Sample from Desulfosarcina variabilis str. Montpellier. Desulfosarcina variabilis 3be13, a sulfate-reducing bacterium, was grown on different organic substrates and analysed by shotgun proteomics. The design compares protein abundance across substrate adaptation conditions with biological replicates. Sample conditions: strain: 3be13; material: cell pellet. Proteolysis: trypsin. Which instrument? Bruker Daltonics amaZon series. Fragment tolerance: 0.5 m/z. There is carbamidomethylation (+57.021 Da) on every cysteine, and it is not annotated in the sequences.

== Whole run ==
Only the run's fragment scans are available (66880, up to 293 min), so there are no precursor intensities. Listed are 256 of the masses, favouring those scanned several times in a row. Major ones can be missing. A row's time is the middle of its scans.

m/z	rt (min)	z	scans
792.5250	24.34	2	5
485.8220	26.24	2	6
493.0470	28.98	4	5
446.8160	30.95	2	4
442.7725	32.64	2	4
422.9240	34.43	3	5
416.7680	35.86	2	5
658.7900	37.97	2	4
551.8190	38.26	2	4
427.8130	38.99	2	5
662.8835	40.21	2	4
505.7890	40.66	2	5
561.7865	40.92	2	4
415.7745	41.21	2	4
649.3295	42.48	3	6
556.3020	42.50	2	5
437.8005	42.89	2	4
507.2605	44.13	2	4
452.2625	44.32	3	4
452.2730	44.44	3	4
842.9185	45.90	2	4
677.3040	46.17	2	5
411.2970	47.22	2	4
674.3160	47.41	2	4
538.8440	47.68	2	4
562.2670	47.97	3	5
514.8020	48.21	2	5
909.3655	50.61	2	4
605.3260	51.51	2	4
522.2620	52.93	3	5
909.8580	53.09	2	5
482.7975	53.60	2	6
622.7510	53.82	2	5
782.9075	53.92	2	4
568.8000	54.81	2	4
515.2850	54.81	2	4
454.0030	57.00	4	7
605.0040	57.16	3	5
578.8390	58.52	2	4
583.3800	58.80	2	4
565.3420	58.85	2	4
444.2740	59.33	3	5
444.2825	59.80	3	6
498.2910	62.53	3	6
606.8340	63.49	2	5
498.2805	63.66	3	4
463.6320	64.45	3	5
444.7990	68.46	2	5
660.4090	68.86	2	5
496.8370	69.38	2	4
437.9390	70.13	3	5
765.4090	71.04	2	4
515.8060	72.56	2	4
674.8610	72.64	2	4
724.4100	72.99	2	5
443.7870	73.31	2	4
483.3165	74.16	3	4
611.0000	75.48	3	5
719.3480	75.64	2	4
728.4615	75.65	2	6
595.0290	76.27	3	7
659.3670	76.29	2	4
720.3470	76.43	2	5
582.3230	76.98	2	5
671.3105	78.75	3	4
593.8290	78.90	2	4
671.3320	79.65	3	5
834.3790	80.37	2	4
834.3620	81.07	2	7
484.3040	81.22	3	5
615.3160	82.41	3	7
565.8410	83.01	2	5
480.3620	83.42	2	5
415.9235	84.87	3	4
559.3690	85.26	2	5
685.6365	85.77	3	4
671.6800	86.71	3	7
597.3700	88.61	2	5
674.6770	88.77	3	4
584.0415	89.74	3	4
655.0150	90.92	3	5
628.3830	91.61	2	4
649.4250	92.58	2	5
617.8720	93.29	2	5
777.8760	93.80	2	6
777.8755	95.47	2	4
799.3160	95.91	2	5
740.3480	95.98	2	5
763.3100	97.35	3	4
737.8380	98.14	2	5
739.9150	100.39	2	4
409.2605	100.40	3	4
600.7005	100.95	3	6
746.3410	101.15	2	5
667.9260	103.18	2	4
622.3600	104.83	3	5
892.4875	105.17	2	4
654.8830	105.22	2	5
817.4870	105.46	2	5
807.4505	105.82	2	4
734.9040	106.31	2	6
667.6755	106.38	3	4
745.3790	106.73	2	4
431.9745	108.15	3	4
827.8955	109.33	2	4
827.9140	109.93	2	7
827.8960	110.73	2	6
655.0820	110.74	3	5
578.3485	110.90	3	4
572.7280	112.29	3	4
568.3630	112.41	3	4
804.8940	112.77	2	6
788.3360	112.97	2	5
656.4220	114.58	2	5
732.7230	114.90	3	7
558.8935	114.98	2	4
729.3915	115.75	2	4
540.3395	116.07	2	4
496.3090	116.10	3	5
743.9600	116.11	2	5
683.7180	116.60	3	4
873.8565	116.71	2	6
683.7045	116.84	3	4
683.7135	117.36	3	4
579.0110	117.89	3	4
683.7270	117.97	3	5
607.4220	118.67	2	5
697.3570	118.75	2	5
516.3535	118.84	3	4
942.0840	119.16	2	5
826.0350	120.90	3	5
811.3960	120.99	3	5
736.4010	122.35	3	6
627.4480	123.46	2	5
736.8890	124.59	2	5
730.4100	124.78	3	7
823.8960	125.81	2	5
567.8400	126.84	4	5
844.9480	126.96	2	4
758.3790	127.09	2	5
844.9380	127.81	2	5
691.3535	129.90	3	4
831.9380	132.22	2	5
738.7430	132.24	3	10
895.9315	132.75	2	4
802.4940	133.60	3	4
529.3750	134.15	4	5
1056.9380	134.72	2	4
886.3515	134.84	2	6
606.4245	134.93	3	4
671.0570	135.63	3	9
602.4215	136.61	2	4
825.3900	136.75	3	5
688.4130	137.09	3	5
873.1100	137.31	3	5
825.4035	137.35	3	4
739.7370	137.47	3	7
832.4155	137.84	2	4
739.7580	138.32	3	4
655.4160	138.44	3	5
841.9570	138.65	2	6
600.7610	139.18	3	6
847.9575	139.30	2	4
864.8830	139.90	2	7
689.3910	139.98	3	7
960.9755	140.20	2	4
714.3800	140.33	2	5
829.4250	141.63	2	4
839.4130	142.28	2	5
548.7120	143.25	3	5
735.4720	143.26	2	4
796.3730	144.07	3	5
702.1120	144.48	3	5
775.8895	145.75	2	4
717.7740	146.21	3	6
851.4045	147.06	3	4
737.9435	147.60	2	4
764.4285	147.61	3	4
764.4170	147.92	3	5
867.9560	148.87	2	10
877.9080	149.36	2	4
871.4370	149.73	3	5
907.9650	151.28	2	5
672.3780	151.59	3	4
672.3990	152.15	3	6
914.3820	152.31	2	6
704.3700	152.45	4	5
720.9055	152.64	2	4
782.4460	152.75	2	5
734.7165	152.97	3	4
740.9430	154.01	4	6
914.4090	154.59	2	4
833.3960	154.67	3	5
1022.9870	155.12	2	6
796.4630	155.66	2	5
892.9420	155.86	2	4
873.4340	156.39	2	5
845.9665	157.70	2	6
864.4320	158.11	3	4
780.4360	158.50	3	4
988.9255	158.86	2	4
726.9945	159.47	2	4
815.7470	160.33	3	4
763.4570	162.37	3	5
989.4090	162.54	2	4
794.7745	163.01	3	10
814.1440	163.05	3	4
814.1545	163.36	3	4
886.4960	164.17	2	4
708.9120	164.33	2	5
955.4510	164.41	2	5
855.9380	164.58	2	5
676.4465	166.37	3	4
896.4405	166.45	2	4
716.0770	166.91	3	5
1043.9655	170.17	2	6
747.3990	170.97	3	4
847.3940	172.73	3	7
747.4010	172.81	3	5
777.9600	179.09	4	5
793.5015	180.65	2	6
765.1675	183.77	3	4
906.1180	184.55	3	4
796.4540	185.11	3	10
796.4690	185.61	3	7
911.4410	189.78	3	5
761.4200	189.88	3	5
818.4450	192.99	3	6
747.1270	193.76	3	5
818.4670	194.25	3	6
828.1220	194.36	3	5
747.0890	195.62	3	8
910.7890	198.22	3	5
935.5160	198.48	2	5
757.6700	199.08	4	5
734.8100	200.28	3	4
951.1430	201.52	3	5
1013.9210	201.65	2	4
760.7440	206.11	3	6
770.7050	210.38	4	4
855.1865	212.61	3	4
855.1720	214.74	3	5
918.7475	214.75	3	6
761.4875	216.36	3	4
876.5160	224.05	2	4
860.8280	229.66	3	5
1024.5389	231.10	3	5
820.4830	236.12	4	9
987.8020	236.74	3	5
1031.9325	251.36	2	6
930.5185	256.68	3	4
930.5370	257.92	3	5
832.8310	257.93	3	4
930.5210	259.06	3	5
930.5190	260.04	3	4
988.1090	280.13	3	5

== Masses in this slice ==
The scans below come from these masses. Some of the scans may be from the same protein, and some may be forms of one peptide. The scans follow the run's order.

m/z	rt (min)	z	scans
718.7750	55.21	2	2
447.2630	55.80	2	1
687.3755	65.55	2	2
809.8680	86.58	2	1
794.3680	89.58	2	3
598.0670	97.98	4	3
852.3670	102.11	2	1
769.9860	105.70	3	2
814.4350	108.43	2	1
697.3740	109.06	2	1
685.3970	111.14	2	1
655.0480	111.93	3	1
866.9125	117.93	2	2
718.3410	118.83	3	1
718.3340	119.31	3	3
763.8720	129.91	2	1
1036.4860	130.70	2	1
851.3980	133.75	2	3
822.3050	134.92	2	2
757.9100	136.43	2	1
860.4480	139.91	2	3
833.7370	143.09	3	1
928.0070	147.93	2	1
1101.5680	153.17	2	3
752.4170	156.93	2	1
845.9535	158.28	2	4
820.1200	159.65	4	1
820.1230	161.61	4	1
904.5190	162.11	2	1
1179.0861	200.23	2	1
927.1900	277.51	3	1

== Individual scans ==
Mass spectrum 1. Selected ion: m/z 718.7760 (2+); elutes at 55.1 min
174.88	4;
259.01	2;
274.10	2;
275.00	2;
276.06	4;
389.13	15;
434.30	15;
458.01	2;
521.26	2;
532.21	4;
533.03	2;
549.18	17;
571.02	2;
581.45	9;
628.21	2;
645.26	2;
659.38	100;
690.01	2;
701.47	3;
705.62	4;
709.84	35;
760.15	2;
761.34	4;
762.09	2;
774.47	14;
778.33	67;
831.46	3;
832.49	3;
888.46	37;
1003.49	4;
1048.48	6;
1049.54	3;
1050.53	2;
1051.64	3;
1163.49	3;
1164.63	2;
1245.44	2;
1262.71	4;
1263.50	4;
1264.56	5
Likeliest peptide: CDLCGGDPQCVR
Probability: 0.99
Runners-up: none
Protein: 4Fe-4S ferredoxin (DSCO28_64900, A0A5K8A0L3, Desulfosarcina ovata)
Fragment matches: 276.06 b2+ | 389.13 b3+ | 434.30 y3+ | 521.26 a4+ | 532.21 b4-NH3+ | 533.03 b4-NH3+ isotope | 549.18 b4+ | 581.45 y10++ | 645.26 b6-H2O+ | 659.38 y5+ | 709.84 p-H2O++ | 774.47 y6+ | 778.33 b7+ | 831.46 y7+ | 888.46 y8+ | 1003.49 b9+ | 1048.48 y9+ | 1049.54 y9+ isotope | 1163.49 b10+ | 1164.63 b10+ isotope | 1262.71 b11+

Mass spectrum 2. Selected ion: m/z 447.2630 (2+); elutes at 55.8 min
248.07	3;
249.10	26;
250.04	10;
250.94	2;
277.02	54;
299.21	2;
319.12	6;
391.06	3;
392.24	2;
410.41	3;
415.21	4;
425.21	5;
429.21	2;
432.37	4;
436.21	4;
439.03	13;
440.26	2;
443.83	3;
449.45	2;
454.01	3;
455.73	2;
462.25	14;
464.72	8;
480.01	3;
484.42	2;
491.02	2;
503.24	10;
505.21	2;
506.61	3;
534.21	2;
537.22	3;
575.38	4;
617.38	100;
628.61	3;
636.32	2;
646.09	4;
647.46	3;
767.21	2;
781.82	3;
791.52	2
Likeliest peptide: LYNALATK
Probability: 0.98
Runners-up: none
Protein: Rubrerythrin (DSCO28_35870, A0A5K7ZS36, Desulfosarcina ovata)
Fragment matches: 248.07 y2+ | 249.10 a2+ | 277.02 b2+ | 319.12 y3+ | 391.06 b3+ | 415.21 y4-NH3+ | 439.03 p-NH3++ | 462.25 b4+ | 503.24 y5+ | 575.38 b5+ | 617.38 y6+

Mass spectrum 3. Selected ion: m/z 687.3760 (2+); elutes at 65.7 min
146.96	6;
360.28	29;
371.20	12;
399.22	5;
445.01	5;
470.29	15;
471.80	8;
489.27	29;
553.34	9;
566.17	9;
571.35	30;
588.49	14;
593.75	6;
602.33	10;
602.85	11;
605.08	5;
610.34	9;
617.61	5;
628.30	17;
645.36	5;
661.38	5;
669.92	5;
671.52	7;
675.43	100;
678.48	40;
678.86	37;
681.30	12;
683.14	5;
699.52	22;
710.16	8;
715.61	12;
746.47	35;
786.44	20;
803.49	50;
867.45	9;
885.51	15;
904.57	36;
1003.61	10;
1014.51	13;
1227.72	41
Likeliest peptide: AVAEVTGASVENVK
Probability: 0.99
Runners-up: none
Protein: C4-dicarboxylate ABC transporter substrate-binding protein (DSCO28_47350, A0A5K7ZVB0, Desulfosarcina ovata)
Fragment matches: 360.28 y3+ | 371.20 b4+ | 470.29 b5+ | 489.27 y4+ | 553.34 b6-H2O+ | 571.35 b6+ | 588.49 y5+ | 602.33 y12++ | 610.34 b7-H2O+ | 628.30 b7+ | 671.52 a8+ | 675.43 y6+ | 678.48 p-H2O++ | 699.52 b8+ | 746.47 y7+ | 786.44 b9+ | 803.49 y8+ | 867.45 b10-H2O+ | 885.51 b10+ | 904.57 y9+ | 1003.61 y10+ | 1014.51 b11+ | 1227.72 b13+

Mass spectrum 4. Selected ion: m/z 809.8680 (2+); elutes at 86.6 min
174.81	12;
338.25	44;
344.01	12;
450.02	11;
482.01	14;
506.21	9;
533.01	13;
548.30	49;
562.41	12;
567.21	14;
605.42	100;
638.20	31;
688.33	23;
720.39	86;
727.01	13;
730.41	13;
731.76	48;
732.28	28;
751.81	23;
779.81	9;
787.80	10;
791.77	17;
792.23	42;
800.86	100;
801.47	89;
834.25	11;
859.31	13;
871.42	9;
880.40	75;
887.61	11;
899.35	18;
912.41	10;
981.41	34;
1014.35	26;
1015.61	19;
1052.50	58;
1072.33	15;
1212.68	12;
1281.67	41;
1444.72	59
Likeliest peptide: GVSYCATCDGPLYR
Probability: 0.99
Runners-up: none
Protein: Thioredoxin reductase (DSCW_47330, A0A5K7Z696, Desulfosarcina widdelii)
Fragment matches: 338.25 y2+ | 548.30 y4+ | 567.21 b5+ | 605.42 y5+ | 638.20 b6+ | 688.33 y11++ | 720.39 y6+ | 731.76 y12++ | 800.86 p-H2O++ | 880.40 y7+ | 899.35 b8+ | 981.41 y8+ | 1014.35 b9+ | 1052.50 y9+ | 1212.68 y10+ | 1281.67 b12+ | 1444.72 b13+

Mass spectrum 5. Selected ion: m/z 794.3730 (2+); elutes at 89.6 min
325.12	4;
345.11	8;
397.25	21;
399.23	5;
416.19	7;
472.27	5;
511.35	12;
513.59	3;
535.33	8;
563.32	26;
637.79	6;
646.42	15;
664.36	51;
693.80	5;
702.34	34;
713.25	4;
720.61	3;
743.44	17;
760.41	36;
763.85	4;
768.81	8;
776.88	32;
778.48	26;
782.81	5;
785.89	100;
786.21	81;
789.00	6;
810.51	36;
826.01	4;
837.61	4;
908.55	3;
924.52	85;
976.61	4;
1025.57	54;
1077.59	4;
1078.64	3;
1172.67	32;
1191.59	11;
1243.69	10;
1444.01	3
Likeliest peptide: ALCAFTNPTTNSYK
Probability: 0.99
Runners-up: none
Protein: Glutamine synthetase (glnA, A0A5K7ZW53, Desulfosarcina ovata)
Fragment matches: 345.11 b3+ | 397.25 y3+ | 399.23 b4-NH3+ | 416.19 b4+ | 511.35 y4+ | 513.59 y9++ | 535.33 a5+ | 563.32 b5+ | 646.42 b6-H2O+ | 664.36 b6+ | 702.34 y12++ | 760.41 b7-H2O+ | 778.48 b7+ | 810.51 y7+ | 924.52 y8+ | 976.61 b9+ | 1025.57 y9+ | 1077.59 b10+ | 1078.64 b10+ isotope | 1172.67 y10+ | 1191.59 b11+ | 1243.69 y11+

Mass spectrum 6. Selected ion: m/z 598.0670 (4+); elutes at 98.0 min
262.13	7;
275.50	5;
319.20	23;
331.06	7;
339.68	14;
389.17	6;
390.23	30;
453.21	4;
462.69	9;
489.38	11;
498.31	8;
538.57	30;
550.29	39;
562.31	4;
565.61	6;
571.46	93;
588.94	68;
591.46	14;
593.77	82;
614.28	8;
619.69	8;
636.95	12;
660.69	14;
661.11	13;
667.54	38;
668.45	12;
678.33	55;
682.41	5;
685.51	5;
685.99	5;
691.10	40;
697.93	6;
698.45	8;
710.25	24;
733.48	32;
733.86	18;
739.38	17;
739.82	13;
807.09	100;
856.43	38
Likeliest peptide: IVRPSDDKAPESVAFVQCAGSR
Probability: 0.99
Runners-up: none
Protein: Heterodisulfide reductase subunit A (DSCO28_47920, A0A5K7ZVP1, Desulfosarcina ovata)
Fragment matches: 262.13 y2+ | 319.20 y3+ | 339.68 y6++ | 389.17 y7++ | 390.23 y4+ | 462.69 y8++ | 489.38 b14+++ or y9-H2O++ | 498.31 y9++ | 538.57 b15+++ | 550.29 y5+ | 571.46 b16+++ | 591.46 y11++ | 593.77 p-H2O++++ | 614.28 b17+++ | 667.54 b18+++ | 678.33 y6+ | 691.10 b19+++ | 697.93 b13++ | 710.25 b20+++ | 733.48 b14++ | 739.82 y14++ | 807.09 b15++ | 856.43 b16++

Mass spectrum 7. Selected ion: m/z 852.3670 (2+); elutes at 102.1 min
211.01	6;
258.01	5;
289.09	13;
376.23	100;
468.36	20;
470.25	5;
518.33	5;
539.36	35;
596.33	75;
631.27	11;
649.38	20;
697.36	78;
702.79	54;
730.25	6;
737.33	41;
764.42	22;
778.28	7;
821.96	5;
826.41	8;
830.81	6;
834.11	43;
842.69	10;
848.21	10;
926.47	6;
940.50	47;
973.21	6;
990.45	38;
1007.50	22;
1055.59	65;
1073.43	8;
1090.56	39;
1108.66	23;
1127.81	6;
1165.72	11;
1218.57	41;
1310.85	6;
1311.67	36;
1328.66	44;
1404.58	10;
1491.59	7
Likeliest peptide: VLSWYDNETGYSNR
Probability: 0.99
Runners-up: none
Protein: Glyceraldehyde-3-phosphate dehydrogenase (gap, A0A5K7Z5Z4, Desulfosarcina widdelii)
Fragment matches: 289.09 y2+ | 376.23 y3+ | 468.36 b4-H2O+ | 539.36 y4+ | 596.33 y5+ | 631.27 b5-H2O+ | 649.38 b5+ | 697.36 y6+ | 702.79 y11++ | 737.33 y12-H2O++ | 764.42 b6+ | 826.41 y7+ | 940.50 y8+ | 990.45 b8-NH3+ | 1007.50 b8+ | 1055.59 y9+ | 1090.56 b9-H2O+ | 1108.66 b9+ | 1165.72 b10+ | 1218.57 y10+ | 1328.66 b11+ | 1404.58 y11+ | 1491.59 y12+

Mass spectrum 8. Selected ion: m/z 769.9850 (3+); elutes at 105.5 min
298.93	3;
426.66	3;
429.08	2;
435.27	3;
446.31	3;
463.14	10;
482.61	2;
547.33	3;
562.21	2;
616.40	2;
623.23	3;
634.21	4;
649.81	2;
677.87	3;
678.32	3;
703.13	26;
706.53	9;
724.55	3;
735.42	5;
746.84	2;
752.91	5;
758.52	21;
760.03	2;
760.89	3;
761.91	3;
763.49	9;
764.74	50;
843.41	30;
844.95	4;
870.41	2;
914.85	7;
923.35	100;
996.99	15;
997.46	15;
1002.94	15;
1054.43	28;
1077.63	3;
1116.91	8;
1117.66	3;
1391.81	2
Likeliest peptide: SNNFCCGGGGGFLQSGFKEER
Probability: 0.99
Runners-up: none
Protein: Oxidoreductase (DSCO28_12570, A0A5K7ZII2, Desulfosarcina ovata)
Fragment matches: 426.66 y7++ | 435.27 a4+ | 463.14 b4+ | 547.33 y9++ | 623.23 b5+ | 677.87 y12++ | 703.13 y19+++ | 706.53 y13++ | 763.49 y15++ or b15-H2O++ | 843.41 y16++ | 923.35 y17++ | 996.99 y18++ | 1002.94 b19++ | 1054.43 y19++

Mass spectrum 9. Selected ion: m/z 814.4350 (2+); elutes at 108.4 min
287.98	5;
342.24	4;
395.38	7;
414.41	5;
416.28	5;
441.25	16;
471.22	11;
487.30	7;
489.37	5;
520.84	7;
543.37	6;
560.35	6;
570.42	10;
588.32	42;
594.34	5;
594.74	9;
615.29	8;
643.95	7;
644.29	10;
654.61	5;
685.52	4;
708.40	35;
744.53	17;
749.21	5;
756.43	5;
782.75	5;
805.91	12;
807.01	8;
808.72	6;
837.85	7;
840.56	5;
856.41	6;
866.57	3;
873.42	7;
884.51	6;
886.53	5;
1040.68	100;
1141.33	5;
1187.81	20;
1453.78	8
Likeliest peptide: IVEVFPAQEQAQIR
Probability: 0.99
Runners-up: none
Protein: Twitching motility protein PilT (DSCO28_60550, A0A5K7ZYY2, Desulfosarcina ovata)
Fragment matches: 342.24 b3+ | 416.28 y3+ | 441.25 b4+ | 487.30 y4+ | 520.84 y9++ | 560.35 a5+ | 570.42 b5-H2O+ | 588.32 b5+ | 594.74 y10++ | 615.29 y5+ | 644.29 y11++ | 685.52 b6+ | 708.40 y12++ | 744.53 y6+ | 756.43 b7+ | 856.41 a8+ | 866.57 b8-H2O+ | 884.51 b8+ | 1040.68 y9+ | 1187.81 y10+ | 1453.78 b13+

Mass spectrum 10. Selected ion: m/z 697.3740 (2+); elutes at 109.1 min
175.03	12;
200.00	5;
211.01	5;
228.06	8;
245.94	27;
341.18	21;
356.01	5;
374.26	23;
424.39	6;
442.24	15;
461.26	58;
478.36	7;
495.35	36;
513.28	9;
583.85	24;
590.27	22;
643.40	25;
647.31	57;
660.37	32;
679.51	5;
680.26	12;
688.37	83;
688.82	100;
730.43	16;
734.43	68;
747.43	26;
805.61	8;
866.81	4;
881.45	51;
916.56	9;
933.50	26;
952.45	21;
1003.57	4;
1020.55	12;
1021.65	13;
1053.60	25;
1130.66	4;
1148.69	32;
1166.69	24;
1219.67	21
Likeliest peptide: NILTAFSGESQAR
Probability: 0.99
Runners-up: none
Protein: Rubrerythrin (rbr_2, A0A5K7ZWR3, Desulfosarcina ovata)
Fragment matches: 175.03 y1+ | 211.01 b2-NH3+ | 228.06 b2+ | 341.18 b3+ | 374.26 y3+ | 424.39 b4-H2O+ | 442.24 b4+ | 461.26 y4+ | 495.35 b5-H2O+ | 513.28 b5+ | 583.85 y11++ | 590.27 y5+ | 643.40 b6-NH3+ | 647.31 y6+ | 660.37 b6+ | 688.82 p-H2O++ | 730.43 b7-NH3+ | 734.43 y7+ | 747.43 b7+ | 881.45 y8+ | 916.56 b9-NH3+ | 933.50 b9+ | 952.45 y9+ | 1003.57 b10-NH3+ | 1020.55 b10+ | 1053.60 y10+ | 1130.66 b11-H2O+ | 1148.69 b11+ | 1166.69 y11+ | 1219.67 b12+

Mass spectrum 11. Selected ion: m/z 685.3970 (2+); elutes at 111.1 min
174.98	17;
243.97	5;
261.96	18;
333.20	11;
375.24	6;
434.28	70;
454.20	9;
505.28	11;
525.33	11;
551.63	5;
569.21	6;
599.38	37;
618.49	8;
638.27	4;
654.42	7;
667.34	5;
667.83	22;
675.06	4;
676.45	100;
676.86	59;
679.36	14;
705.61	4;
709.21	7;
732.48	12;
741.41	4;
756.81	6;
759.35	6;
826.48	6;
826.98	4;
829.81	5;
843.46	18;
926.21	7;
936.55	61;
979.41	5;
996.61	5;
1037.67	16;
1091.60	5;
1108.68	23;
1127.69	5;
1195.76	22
Likeliest peptide: ATPALALNIATASR
Probability: 0.99
Runners-up: none
Protein: Aldehyde ferredoxin oxidoreductase (DSCO28_64890, A0A5K8A096, Desulfosarcina ovata)
Fragment matches: 174.98 y1+ | 333.20 y3+ | 434.28 y4+ | 454.20 b5+ | 505.28 y5+ | 525.33 b6+ | 599.38 y12++ | 618.49 y6+ | 638.27 b7+ | 676.45 p-H2O++ | 732.48 y7+ | 936.55 b10+ | 1037.67 b11+ | 1091.60 b12-NH3+ | 1108.68 b12+ | 1195.76 b13+

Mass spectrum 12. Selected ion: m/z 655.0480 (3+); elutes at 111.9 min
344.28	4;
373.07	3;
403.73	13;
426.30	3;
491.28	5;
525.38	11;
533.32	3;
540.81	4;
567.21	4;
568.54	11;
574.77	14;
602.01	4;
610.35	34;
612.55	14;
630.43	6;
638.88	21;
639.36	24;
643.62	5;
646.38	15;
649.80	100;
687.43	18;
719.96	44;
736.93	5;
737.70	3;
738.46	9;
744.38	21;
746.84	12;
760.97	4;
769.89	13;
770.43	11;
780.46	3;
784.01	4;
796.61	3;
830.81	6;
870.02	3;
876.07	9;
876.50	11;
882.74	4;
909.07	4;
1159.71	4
Likeliest peptide: VLNVVGRPVDGLGPVSQEK
Probability: 0.99
Runners-up: none
Protein: ATP synthase subunit beta (atpD, A0A5K7ZGR2, Desulfosarcina widdelii)
Fragment matches: 344.28 y6++ | 426.30 b4+ | 491.28 y4+ | 525.38 b5+ | 610.35 b12++ | 639.36 b13++ | 687.43 y6+ or b14++ | 719.96 y14++ | 736.93 b15++ | 738.46 b7+ | 744.38 y7+ | 769.89 y15++ | 780.46 b16++ | 876.07 y17++ | 909.07 b18++

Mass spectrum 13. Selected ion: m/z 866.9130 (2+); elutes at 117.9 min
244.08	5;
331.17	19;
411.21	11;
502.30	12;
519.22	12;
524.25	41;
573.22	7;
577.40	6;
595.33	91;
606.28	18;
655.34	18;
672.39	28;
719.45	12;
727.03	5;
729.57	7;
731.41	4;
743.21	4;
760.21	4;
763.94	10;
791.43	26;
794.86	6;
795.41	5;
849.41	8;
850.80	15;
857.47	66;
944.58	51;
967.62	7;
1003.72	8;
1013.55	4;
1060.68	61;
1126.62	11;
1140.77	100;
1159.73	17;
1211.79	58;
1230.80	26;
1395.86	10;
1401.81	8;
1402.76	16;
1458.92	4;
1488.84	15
Likeliest peptide: DCNIAVGGGGILSGMSPK
Probability: 0.99
Runners-up: none
Protein: Glutaconyl-CoA decarboxylase subunit alpha (DSCO28_61390, A0A5K7ZZA3, Desulfosarcina ovata)
Fragment matches: 244.08 y2+ | 331.17 y3+ | 502.30 y5-NH3+ or y11++ | 519.22 y5+ | 606.28 y6+ | 655.34 b6-H2O+ | 672.39 y15++ | 719.45 y7+ | 729.57 y16++ | 857.47 p-H2O++ | 1003.72 y11+ | 1060.68 y12+ | 1159.73 y13+ | 1230.80 y14+ | 1402.76 b15+

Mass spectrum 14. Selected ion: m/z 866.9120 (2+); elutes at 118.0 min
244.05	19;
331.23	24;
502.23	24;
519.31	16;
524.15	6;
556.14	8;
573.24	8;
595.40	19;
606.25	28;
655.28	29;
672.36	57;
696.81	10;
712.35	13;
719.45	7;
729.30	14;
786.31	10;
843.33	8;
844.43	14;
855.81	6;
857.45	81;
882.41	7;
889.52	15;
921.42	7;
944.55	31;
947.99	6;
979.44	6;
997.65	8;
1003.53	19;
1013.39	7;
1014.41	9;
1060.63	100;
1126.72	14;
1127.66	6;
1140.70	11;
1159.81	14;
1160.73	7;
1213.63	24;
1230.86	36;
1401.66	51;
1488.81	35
The same precursor as scan 13 and at about the same time. Shared peaks include scan 13's y6+, y7+, y11+, y12+, y13+, y14+, y15++ and y16++.
Likeliest peptide: DCNIAVGGGGILSGMSPK
Probability: 0.99
Runners-up: none
Protein: Glutaconyl-CoA decarboxylase subunit alpha (DSCO28_61390, A0A5K7ZZA3, Desulfosarcina ovata)
Fragment matches: 244.05 y2+ | 331.23 y3+ | 502.23 y5-NH3+ or y11++ | 519.31 y5+ | 556.14 b5-H2O+ | 606.25 y6+ | 655.28 b6-H2O+ | 672.36 y15++ | 712.35 b7-H2O+ | 719.45 y7+ | 729.30 y16++ | 844.43 b9+ | 857.45 p-H2O++ | 889.52 y9+ | 1003.53 y11+ | 1014.41 b11+ | 1060.63 y12+ | 1159.81 y13+ | 1160.73 y13+ isotope | 1213.63 y14-NH3+ | 1230.86 y14+

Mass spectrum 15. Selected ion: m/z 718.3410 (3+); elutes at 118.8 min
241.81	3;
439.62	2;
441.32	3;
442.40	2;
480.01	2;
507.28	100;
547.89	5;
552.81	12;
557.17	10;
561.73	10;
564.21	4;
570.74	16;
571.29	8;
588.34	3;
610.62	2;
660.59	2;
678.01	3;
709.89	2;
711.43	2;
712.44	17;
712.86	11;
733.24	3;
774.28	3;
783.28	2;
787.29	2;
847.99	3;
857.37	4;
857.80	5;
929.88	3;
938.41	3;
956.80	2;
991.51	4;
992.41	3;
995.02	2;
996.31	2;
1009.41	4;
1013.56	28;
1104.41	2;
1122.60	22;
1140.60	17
Likeliest peptide: EICEGVHDSIPEQAFYMK
Probability: 0.90
Runners-up: none
Protein: ATP synthase subunit beta (atpD, A0A5K7ZGR2, Desulfosarcina widdelii)
Fragment matches: 441.32 y3+ | 507.28 y8++ | 561.73 b10-H2O++ | 570.74 b10++ | 588.34 y4+ | 712.44 p-H2O+++ | 787.29 y6+ | 847.99 b15-H2O++ | 938.41 b16++ | 995.02 b17-H2O++ | 1009.41 b9-H2O+ | 1013.56 y8+ | 1122.60 b10-H2O+ | 1140.60 b10+

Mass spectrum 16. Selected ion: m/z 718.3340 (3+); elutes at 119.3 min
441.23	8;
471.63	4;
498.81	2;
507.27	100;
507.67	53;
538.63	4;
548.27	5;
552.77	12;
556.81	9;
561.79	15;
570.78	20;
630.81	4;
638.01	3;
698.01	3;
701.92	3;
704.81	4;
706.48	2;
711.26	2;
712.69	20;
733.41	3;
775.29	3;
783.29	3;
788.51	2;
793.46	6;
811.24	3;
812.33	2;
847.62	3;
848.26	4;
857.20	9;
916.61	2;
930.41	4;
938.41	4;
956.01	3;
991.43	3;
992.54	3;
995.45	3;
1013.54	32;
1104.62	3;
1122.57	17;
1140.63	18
Same precursor as scan 15 and at about the same time. Shared peaks include scan 15's b10+, b10++, b16++, y3+, y8+ and y8++.
Likeliest peptide: EICEGVHDSIPEQAFYMK
Probability: 0.90
Runners-up: none
Protein: ATP synthase subunit beta (atpD, A0A5K7ZGR2, Desulfosarcina widdelii)
Fragment matches: 441.23 y3+ | 507.27 y8++ | 561.79 b10-H2O++ | 570.78 b10++ | 712.69 p-H2O+++ | 733.41 y12++ | 857.20 b15++ | 916.61 y7+ | 938.41 b16++ | 956.01 y16++ | 1013.54 y8+ | 1122.57 b10-H2O+ | 1140.63 b10+

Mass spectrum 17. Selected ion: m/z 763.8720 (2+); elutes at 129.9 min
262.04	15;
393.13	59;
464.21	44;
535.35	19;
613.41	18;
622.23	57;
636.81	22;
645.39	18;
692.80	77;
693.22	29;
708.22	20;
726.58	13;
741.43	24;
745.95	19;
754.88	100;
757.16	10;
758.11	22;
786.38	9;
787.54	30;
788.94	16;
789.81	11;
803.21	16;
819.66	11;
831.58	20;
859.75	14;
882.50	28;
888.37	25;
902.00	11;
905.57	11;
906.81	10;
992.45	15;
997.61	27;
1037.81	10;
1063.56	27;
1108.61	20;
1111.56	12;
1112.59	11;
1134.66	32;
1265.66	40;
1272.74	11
Likeliest peptide: AALCNDLFSAAMSR
Probability: 0.99
Runners-up: none
Protein: Ribose 5-phosphate isomerase B (rpiB, A0A5K7ZW66, Desulfosarcina ovata)
Fragment matches: 262.04 y2+ | 393.13 y3+ | 464.21 y4+ | 535.35 y5+ | 622.23 y6+ | 645.39 b6+ | 692.80 y12++ | 741.43 b7-NH3+ | 754.88 p-H2O++ | 882.50 y8+ | 888.37 b8-NH3+ | 905.57 b8+ | 992.45 b9+ | 997.61 y9+ | 1063.56 b10+ | 1111.56 y10+ | 1134.66 b11+ | 1265.66 b12+

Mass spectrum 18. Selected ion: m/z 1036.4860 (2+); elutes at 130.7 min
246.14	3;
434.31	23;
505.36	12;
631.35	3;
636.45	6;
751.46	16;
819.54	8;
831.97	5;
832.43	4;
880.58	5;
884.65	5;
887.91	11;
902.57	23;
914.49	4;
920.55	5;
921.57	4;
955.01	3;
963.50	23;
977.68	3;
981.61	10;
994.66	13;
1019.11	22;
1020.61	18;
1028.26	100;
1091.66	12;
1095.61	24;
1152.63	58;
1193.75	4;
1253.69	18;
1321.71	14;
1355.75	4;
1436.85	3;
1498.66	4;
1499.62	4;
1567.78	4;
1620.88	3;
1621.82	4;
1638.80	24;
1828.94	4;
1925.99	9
Likeliest peptide: ALIIYGSTTGNTEDMAGMVK
Probability: 0.99
Runners-up: none
Protein: Flavodoxin (DSCO28_46300, A0A5K7ZV59, Desulfosarcina ovata)
Fragment matches: 246.14 y2+ | 434.31 y4+ | 505.36 y5+ | 631.35 b6+ | 636.45 y6+ | 751.46 y7+ | 819.54 b8+ | 880.58 y8+ | 887.91 y17++ | 902.57 b9-H2O+ | 920.55 b9+ | 963.50 y9-H2O+ | 977.68 b10+ | 981.61 y9+ | 1091.66 b11+ | 1095.61 y10+ | 1152.63 y11+ | 1253.69 y12+ | 1321.71 b13+ | 1436.85 b14+ | 1498.66 y15+ | 1499.62 y15+ isotope | 1567.78 b15+ | 1620.88 b16-H2O+ | 1621.82 b16-NH3+ | 1638.80 b16+ | 1925.99 b19+

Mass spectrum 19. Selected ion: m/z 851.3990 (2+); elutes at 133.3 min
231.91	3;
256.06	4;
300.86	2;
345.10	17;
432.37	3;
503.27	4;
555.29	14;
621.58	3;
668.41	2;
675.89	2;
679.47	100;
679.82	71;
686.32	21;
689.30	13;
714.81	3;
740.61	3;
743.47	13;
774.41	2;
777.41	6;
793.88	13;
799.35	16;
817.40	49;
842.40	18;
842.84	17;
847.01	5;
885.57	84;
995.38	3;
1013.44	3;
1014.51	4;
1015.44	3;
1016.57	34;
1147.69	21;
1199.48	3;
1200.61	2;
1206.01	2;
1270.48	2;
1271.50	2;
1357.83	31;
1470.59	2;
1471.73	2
Likeliest peptide: DTGAPIMMPVGEASLGR
Probability: 0.99
Runners-up: none
Protein: a variant or close relative of ATP synthase subunit beta (atpD, A0A5K7ZGR2, Desulfosarcina widdelii)
Fragment matches: 231.91 y2+ | 256.06 b3-H2O+ | 345.10 b4+ or y3+ | 432.37 y4+ | 503.27 y5+ | 555.29 b6+ | 668.41 b7-H2O+ | 679.47 y13++ | 686.32 b7+ | 689.30 y7+ | 714.81 y14++ | 743.47 y15++ | 793.88 y16++ | 799.35 b8-H2O+ | 817.40 b8+ | 842.40 p-H2O++ | 885.57 y9+ | 995.38 b10-H2O+ | 1013.44 b10+ | 1016.57 y10+ | 1147.69 y11+ | 1199.48 b12+ | 1200.61 b12+ isotope | 1270.48 b13+ | 1271.50 b13+ isotope | 1357.83 y13+ | 1470.59 b15+ | 1471.73 b15+ isotope

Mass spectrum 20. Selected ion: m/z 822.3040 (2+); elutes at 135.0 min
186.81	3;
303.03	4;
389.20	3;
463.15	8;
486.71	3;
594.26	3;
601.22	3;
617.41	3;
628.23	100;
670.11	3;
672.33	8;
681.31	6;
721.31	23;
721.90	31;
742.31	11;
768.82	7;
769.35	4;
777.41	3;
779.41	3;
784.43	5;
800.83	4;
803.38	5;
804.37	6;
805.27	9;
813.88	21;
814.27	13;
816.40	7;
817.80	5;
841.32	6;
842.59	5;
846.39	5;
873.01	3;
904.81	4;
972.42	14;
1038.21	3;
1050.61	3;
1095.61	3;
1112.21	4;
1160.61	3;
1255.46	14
Likeliest peptide: SDWPWMCSMCQR
Probability: 0.99
Runners-up: none
Protein: Oxidoreductase (DSCO28_12570, A0A5K7ZII2, Desulfosarcina ovata)
Fragment matches: 389.20 b3+ | 463.15 y3+ | 486.71 y7++ | 594.26 y4+ | 628.23 y9++ | 672.33 b5+ | 681.31 y5+ | 721.31 y10++ | 803.38 b6+ | 814.27 p-NH3++ | 841.32 y6+ | 972.42 y7+ | 1255.46 y9+

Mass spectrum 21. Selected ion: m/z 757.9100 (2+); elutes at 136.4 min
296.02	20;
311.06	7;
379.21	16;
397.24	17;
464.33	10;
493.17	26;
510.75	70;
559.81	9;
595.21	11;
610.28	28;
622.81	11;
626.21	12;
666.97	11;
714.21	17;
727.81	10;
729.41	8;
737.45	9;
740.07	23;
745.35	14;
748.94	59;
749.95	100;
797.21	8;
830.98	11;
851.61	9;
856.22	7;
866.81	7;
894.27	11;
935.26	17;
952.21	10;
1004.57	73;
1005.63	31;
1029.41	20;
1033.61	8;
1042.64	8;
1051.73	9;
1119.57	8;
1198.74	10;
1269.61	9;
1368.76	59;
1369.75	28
Likeliest peptide: [Gln->pyro-Glu]-QAITNPENTVFAVK
Probability: 0.99
Runners-up: none
Protein: Chaperone protein DnaK (dnaK_3, A0A5K7ZYZ3, Desulfosarcina ovata)
Fragment matches: 296.02 b3+ | 379.21 b4-H2O+ | 397.24 b4+ | 464.33 y4+ | 493.17 b5-H2O+ | 559.81 y10++ | 610.28 y11++ | 666.97 y12++ | 737.45 b7+ | 748.94 p-H2O++ | 851.61 b8+ | 1004.57 y9+ | 1005.63 y9+ isotope | 1033.61 b10-H2O+ | 1051.73 b10+ | 1198.74 b11+ | 1269.61 b12+ | 1368.76 b13+ | 1369.75 b13+ isotope

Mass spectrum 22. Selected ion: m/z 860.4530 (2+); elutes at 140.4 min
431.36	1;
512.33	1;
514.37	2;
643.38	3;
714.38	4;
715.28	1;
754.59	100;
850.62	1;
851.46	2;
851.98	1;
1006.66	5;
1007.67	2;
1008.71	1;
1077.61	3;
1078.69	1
Likeliest peptide: LVPGFEAPVNLAYSSR
Probability: 0.90
Runners-up: none
Protein: Glutamine synthetase (glnA, A0A5K7ZW53, Desulfosarcina ovata)
Fragment matches: 512.33 y4+ | 514.37 b5+ | 643.38 b6+ | 714.38 b7+ | 715.28 b7+ isotope | 754.59 y14++ | 1077.61 y10+ | 1078.69 y10+ isotope

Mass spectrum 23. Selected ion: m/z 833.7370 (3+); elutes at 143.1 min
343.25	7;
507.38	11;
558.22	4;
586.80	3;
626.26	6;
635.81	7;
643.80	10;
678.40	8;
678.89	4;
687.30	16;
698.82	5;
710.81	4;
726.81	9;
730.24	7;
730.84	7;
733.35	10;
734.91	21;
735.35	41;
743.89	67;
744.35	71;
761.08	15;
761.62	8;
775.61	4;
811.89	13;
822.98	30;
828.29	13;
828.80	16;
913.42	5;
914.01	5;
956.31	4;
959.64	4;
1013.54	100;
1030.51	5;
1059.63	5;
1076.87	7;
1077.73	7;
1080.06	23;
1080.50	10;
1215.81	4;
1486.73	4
Against scan 15, the neutral mass is about 346.19 Da heavier. The peaks in common include that scan's y8+ and y8++. Moved by the same mass: scan 15's b10+ to 1486.73 (b13+ here).
Likeliest peptide: AFKEICEGVHDSIPEQAFYMK
Probability: 0.90
Runners-up: none
Protein: ATP synthase subunit beta (atpD, A0A5K7ZGR2, Desulfosarcina widdelii)
Fragment matches: 507.38 y8++ | 643.80 b11++ | 678.40 b12-H2O++ | 687.30 b12++ or b18+++ | 733.35 y12++ | 734.91 b13-H2O++ | 744.35 b13++ | 761.08 y19+++ | 811.89 y14++ | 1013.54 y8+ | 1076.87 y18++ | 1486.73 b13+

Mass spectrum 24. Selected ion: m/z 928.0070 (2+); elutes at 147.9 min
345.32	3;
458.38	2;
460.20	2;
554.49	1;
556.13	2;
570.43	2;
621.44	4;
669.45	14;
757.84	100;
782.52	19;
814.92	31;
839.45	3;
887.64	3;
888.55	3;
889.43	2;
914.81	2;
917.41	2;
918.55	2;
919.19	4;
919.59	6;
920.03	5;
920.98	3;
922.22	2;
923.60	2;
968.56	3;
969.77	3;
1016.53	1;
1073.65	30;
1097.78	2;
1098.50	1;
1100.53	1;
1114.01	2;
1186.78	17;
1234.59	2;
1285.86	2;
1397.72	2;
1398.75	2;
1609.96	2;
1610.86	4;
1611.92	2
Likeliest peptide: ILDPMVIGEEHYLVAR
Probability: 0.99
Runners-up: none
Protein: ATP synthase subunit beta (atpD, A0A5K7ZGR2, Desulfosarcina widdelii)
Fragment matches: 345.32 y3+ | 458.38 y4+ | 570.43 b5+ | 621.44 y5+ | 669.45 b6+ | 757.84 y13++ | 782.52 b7+ | 814.92 y14++ | 839.45 b8+ | 887.64 y7+ | 919.19 p-H2O++ | 968.56 b9+ | 1073.65 y9+ | 1097.78 b10+ | 1186.78 y10+ | 1234.59 b11+ | 1285.86 y11+ | 1397.72 b12+ | 1609.96 b14+ | 1610.86 y14-H2O+

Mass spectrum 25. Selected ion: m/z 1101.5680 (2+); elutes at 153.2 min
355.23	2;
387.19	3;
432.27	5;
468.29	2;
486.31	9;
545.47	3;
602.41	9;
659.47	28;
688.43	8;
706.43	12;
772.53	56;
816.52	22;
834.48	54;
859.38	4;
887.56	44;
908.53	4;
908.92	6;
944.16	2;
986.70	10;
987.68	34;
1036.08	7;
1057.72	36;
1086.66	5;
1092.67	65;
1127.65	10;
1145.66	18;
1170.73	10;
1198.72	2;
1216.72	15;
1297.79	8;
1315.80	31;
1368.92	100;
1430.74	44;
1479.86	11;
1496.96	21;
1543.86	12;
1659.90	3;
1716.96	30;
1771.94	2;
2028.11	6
Likeliest peptide: MPSAVGYQPTLAVDLGGLQER
Probability: 0.99
Runners-up: none
Protein: ATP synthase subunit beta (atpD, A0A5K7ZGR2, Desulfosarcina widdelii)
Fragment matches: 387.19 b4+ | 432.27 y3+ | 468.29 b5-H2O+ | 486.31 b5+ | 545.47 y4+ | 602.41 y5+ | 659.47 y6+ | 688.43 b7-H2O+ | 706.43 b7+ | 772.53 y7+ | 816.52 b8-H2O+ | 834.48 b8+ | 859.38 y16++ | 887.56 y8+ | 908.92 y17++ | 944.16 y18++ | 986.70 y9+ | 987.68 y19++ | 1036.08 y20++ | 1057.72 y10+ | 1092.67 p-H2O++ | 1127.65 b11-H2O+ | 1145.66 b11+ | 1170.73 y11+ | 1198.72 b12-H2O+ | 1216.72 b12+ | 1297.79 b13-H2O+ | 1315.80 b13+ | 1368.92 y13+ | 1430.74 b14+ | 1479.86 y14-NH3+ | 1496.96 y14+ | 1543.86 b15+ | 1659.90 y15+ | 1716.96 y16+ | 2028.11 b20+

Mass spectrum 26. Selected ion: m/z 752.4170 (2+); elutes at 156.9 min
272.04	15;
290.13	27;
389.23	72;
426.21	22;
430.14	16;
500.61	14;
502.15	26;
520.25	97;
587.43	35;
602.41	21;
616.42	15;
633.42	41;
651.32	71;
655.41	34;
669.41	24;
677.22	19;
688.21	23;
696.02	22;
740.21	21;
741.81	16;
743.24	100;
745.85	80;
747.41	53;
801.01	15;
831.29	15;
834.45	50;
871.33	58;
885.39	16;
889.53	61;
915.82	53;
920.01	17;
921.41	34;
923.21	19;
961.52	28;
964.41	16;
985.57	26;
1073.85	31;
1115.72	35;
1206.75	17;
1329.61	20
Likeliest peptide: MALDALKQIMVDR
Probability: 0.99
Runners-up: none
Protein: Multifunctional fusion protein (purD, A0A5K8A106, Desulfosarcina ovata)
Fragment matches: 272.04 y2-H2O+ | 290.13 y2+ | 389.23 y3+ | 502.15 b5+ | 520.25 y4+ | 616.42 y5-NH3+ | 633.42 y5+ | 651.32 y11++ | 871.33 b8+ | 889.53 y7+ | 985.57 y8-NH3+ | 1073.85 y9+ | 1115.72 b10+ | 1329.61 b12+

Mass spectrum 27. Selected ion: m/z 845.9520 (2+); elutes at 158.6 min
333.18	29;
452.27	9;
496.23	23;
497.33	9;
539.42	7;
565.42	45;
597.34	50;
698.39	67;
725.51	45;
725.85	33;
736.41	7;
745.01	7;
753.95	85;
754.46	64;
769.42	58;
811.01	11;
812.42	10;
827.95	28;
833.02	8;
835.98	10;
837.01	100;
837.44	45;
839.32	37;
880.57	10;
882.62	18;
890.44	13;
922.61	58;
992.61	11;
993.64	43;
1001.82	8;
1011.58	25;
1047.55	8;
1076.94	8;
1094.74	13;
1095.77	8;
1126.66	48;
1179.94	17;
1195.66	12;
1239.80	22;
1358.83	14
Likeliest peptide: AIGPILDELADTYGDK
Probability: 0.98
Runners-up: none
Protein: Thioredoxin (trx_2, A0A5K7ZY45, Desulfosarcina ovata)
Fragment matches: 452.27 b5+ | 565.42 b6+ | 698.39 y6+ | 725.51 y13++ | 745.01 y14-H2O++ | 753.95 y14++ | 769.42 y7+ | 837.01 p-H2O++ | 882.62 y8+ | 922.61 b9+ | 993.64 b10+ | 1011.58 y9+ | 1126.66 y10+ | 1239.80 y11+

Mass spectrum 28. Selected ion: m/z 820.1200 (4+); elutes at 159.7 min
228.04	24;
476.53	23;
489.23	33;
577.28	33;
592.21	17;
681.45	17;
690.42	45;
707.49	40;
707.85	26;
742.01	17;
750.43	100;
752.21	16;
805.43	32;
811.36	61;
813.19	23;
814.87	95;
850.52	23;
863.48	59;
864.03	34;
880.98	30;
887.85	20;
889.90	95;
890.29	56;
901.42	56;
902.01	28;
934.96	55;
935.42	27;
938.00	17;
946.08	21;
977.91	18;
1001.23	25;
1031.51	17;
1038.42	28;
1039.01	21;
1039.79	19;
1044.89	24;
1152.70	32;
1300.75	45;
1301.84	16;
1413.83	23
Likeliest peptide: YSHYDGMSMEADDYLPKPASAEEITESLK
Probability: 0.90
Runners-up: none
Protein: Response regulatory domain-containing protein (DSCW_42080, A0A5K7ZAQ4, Desulfosarcina widdelii)
Fragment matches: 476.53 y4+ | 577.28 y5+ | 690.42 y6+ | 750.43 y14++ | 752.21 b13++ | 863.48 b23+++ | 880.98 b15-H2O++ | 889.90 b15++ | 901.42 b24+++ | 934.96 b25+++ | 946.08 y17++ | 977.91 b26+++ | 1039.01 y19++ or y28+++ | 1044.89 b28+++

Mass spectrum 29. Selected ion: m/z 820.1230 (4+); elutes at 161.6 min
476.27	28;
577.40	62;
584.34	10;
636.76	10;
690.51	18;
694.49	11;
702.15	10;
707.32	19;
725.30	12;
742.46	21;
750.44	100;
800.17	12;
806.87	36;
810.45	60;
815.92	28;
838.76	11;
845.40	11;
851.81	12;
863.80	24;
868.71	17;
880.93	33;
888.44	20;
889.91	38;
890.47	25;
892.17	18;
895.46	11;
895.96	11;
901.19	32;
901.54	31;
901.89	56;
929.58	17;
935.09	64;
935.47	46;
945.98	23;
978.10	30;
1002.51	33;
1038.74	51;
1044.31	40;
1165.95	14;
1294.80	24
Same precursor as scan 28, but 2 min later. Recurring here: scan 28's b24+++, b25+++, b26+++, y4+, y5+, y6+, y14++ and y17++.
Likeliest peptide: YSHYDGMSMEADDYLPKPASAEEITESLK
Probability: 0.99
Runners-up: none
Protein: Response regulatory domain-containing protein (DSCW_42080, A0A5K7ZAQ4, Desulfosarcina widdelii)
Fragment matches: 476.27 y4+ | 577.40 y5+ | 636.76 b11++ | 690.51 y6+ | 694.49 b12++ | 702.15 y13++ | 750.44 y14++ | 806.87 y15++ | 815.92 p-H2O++++ | 863.80 b23+++ | 880.93 b15-H2O++ | 888.44 y16++ | 889.91 b15++ | 901.19 b24+++ | 929.58 b16-H2O++ | 935.09 b25+++ | 945.98 y17++ | 978.10 b26+++ | 1002.51 b17++ | 1165.95 b21++ | 1294.80 b23++

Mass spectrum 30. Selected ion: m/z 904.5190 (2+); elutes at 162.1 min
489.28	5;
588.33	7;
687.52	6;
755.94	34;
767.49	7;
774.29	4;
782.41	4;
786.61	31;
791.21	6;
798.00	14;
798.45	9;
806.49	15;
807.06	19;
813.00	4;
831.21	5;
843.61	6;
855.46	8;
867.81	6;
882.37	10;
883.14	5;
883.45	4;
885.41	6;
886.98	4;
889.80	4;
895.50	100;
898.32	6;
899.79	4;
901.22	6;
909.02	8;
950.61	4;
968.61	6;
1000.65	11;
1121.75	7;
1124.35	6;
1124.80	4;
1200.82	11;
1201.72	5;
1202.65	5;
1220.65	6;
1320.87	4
Likeliest peptide: VPTPNVSIVDVVVNVEK
Probability: 0.99
Runners-up: none
Protein: Glyceraldehyde-3-phosphate dehydrogenase (gap, A0A5K7Z5Z4, Desulfosarcina widdelii)
Fragment matches: 489.28 y4+ | 588.33 y5+ | 687.52 y6+ | 755.94 y14++ | 786.61 y7+ | 806.49 y15++ | 855.46 y16++ | 895.50 p-H2O++ | 1000.65 y9+ | 1121.75 b11+ | 1200.82 y11+ | 1201.72 y11+ isotope | 1220.65 b12+

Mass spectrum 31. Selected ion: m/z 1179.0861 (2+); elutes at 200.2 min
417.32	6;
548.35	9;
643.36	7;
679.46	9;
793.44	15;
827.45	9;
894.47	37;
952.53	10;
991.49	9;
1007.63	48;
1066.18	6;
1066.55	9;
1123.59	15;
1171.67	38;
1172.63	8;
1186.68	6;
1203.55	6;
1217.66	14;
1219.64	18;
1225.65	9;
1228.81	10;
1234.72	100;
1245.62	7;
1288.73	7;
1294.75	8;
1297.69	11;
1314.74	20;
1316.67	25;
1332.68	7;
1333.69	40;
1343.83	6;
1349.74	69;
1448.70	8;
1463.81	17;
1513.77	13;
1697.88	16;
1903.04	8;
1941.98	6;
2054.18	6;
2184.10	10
Likeliest peptide: IDNLGFGQYDNIITNMMLER
Probability: 0.99
Runners-up: none
Protein: Heterodisulfide reductase subunit A (DSCO28_47920, A0A5K7ZVP1, Desulfosarcina ovata)
Fragment matches: 417.32 y3+ | 548.35 y4+ | 643.36 b6-NH3+ | 679.46 y5+ | 793.44 y6+ | 827.45 b8-H2O+ | 894.47 y7+ | 991.49 b9-NH3+ | 1007.63 y8+ | 1123.59 b10+ | 1217.66 y10-NH3+ | 1219.64 b11-H2O+ | 1234.72 y10+ | 1333.69 b12-NH3+ | 1349.74 y11+ | 1463.81 b13+ | 1697.88 y14+ | 2054.18 b18+

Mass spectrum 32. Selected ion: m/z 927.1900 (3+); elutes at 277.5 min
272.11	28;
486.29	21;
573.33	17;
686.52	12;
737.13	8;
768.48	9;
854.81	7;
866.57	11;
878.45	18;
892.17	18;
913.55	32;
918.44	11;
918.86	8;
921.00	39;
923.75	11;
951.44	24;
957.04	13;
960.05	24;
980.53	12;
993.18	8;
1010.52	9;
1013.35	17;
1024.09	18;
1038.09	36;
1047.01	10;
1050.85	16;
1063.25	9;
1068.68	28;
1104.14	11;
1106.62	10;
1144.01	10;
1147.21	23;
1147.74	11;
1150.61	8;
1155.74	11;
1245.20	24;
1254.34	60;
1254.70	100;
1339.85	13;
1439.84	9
Likeliest peptide: EVLLAQVLSAMNAVPTSLVTALADVPR isolated at M+1
Probability: 0.90
Runners-up: none
Protein: Large ribosomal subunit protein uL10 (rplJ, A0A5K7Z5J0, Desulfosarcina widdelii)
Fragment matches: 272.11 y2+ | 486.29 y4+ | 854.81 b17-NH3++ | 866.57 b8+ | 878.45 y17++ | 913.55 y18++ | 921.00 p-H2O+++ | 957.04 y19++ | 960.05 b19-H2O++ | 1010.52 b20-H2O++ | 1063.25 y21++ | 1147.21 b23++ | 1155.74 b11+ | 1245.20 b25-H2O++ | 1254.34 b25++ | 1339.85 y13+ | 1439.84 b14+

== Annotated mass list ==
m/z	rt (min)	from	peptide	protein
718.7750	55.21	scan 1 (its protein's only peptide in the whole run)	CDLCGGDPQCVR	4Fe-4S ferredoxin (A0A5K8A0L3) (rests on one peptide)
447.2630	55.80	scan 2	LYNALATK	Rubrerythrin (A0A5K7ZS36)
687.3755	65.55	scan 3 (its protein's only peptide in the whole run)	AVAEVTGASVENVK	C4-dicarboxylate ABC transporter substrate-binding protein (A0A5K7ZVB0) (rests on one peptide)
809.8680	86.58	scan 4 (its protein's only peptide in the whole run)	GVSYCATCDGPLYR	Thioredoxin reductase (A0A5K7Z696) (rests on one peptide)
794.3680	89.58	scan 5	ALCAFTNPTTNSYK	glnA
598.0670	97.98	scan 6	IVRPSDDKAPESVAFVQCAGSR	Heterodisulfide reductase subunit A (A0A5K7ZVP1)
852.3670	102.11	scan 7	VLSWYDNETGYSNR	gap
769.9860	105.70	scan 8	SNNFCCGGGGGFLQSGFKEER	Oxidoreductase (A0A5K7ZII2)
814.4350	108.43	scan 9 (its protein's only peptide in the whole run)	IVEVFPAQEQAQIR	Twitching motility protein PilT (A0A5K7ZYY2) (rests on one peptide)
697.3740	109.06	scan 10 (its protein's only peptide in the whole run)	NILTAFSGESQAR	Rubrerythrin (A0A5K7ZWR3) (rests on one peptide)
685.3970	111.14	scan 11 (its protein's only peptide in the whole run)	ATPALALNIATASR	Aldehyde ferredoxin oxidoreductase (A0A5K8A096) (rests on one peptide)
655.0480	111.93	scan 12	VLNVVGRPVDGLGPVSQEK	atpD
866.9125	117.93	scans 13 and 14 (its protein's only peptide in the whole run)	DCNIAVGGGGILSGMSPK	Glutaconyl-CoA decarboxylase subunit alpha (A0A5K7ZZA3) (rests on one peptide)
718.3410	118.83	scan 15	EICEGVHDSIPEQAFYMK	atpD
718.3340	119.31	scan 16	EICEGVHDSIPEQAFYMK	atpD
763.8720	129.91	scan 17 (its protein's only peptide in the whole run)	AALCNDLFSAAMSR	rpiB (rests on one peptide)
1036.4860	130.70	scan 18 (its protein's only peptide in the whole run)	ALIIYGSTTGNTEDMAGMVK	Flavodoxin (A0A5K7ZV59) (rests on one peptide)
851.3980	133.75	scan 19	DTGAPIMMPVGEASLGR	a variant or close relative of atpD
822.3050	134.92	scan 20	SDWPWMCSMCQR	Oxidoreductase (A0A5K7ZII2)
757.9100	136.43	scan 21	[Gln->pyro-Glu]-QAITNPENTVFAVK	Chaperone protein DnaK (A0A5K7ZYZ3)
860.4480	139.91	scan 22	LVPGFEAPVNLAYSSR	glnA
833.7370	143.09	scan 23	AFKEICEGVHDSIPEQAFYMK	atpD
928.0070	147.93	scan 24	ILDPMVIGEEHYLVAR	atpD
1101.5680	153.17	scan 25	MPSAVGYQPTLAVDLGGLQER	atpD
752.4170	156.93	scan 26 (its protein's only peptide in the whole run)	MALDALKQIMVDR	purD (rests on one peptide)
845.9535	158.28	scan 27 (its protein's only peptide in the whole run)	AIGPILDELADTYGDK	Thioredoxin (A0A5K7ZY45) (rests on one peptide)
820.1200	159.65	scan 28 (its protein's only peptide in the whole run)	YSHYDGMSMEADDYLPKPASAEEITESLK	Response regulatory domain-containing protein (A0A5K7ZAQ4) (rests on one peptide)
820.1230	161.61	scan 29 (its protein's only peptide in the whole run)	YSHYDGMSMEADDYLPKPASAEEITESLK	Response regulatory domain-containing protein (A0A5K7ZAQ4) (rests on one peptide)
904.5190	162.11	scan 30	VPTPNVSIVDVVVNVEK	gap
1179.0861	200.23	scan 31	IDNLGFGQYDNIITNMMLER	Heterodisulfide reductase subunit A (A0A5K7ZVP1)
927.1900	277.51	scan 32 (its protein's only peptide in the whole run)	EVLLAQVLSAMNAVPTSLVTALADVPR isolated at M+1	rplJ (rests on one peptide)

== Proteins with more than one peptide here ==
- Scans 5 and 22: 2 peptides of Glutamine synthetase (glnA, A0A5K7ZW53, Desulfosarcina ovata). These scans cover residues 307-320 and 322-337 of its 470 residues.
- Scans 6 and 31: 2 peptides of Heterodisulfide reductase subunit A (DSCO28_47920, A0A5K7ZVP1, Desulfosarcina ovata). These scans cover residues 206-225 and 237-258 of its 425 residues.
- Scans 7 and 30: 2 peptides of Glyceraldehyde-3-phosphate dehydrogenase (gap, A0A5K7Z5Z4, Desulfosarcina widdelii). These scans cover residues 234-250 and 309-322 of its 334 residues.
- Scans 8 and 20: 2 peptides of Oxidoreductase (DSCO28_12570, A0A5K7ZII2, Desulfosarcina ovata). These scans cover residues 71-82 and 338-358 of its 439 residues.
- Scans 12, 15, 16, 19, 23, 24 and 25: 6 peptides of ATP synthase subunit beta (atpD, A0A5K7ZGR2, Desulfosarcina widdelii) or of its close relatives.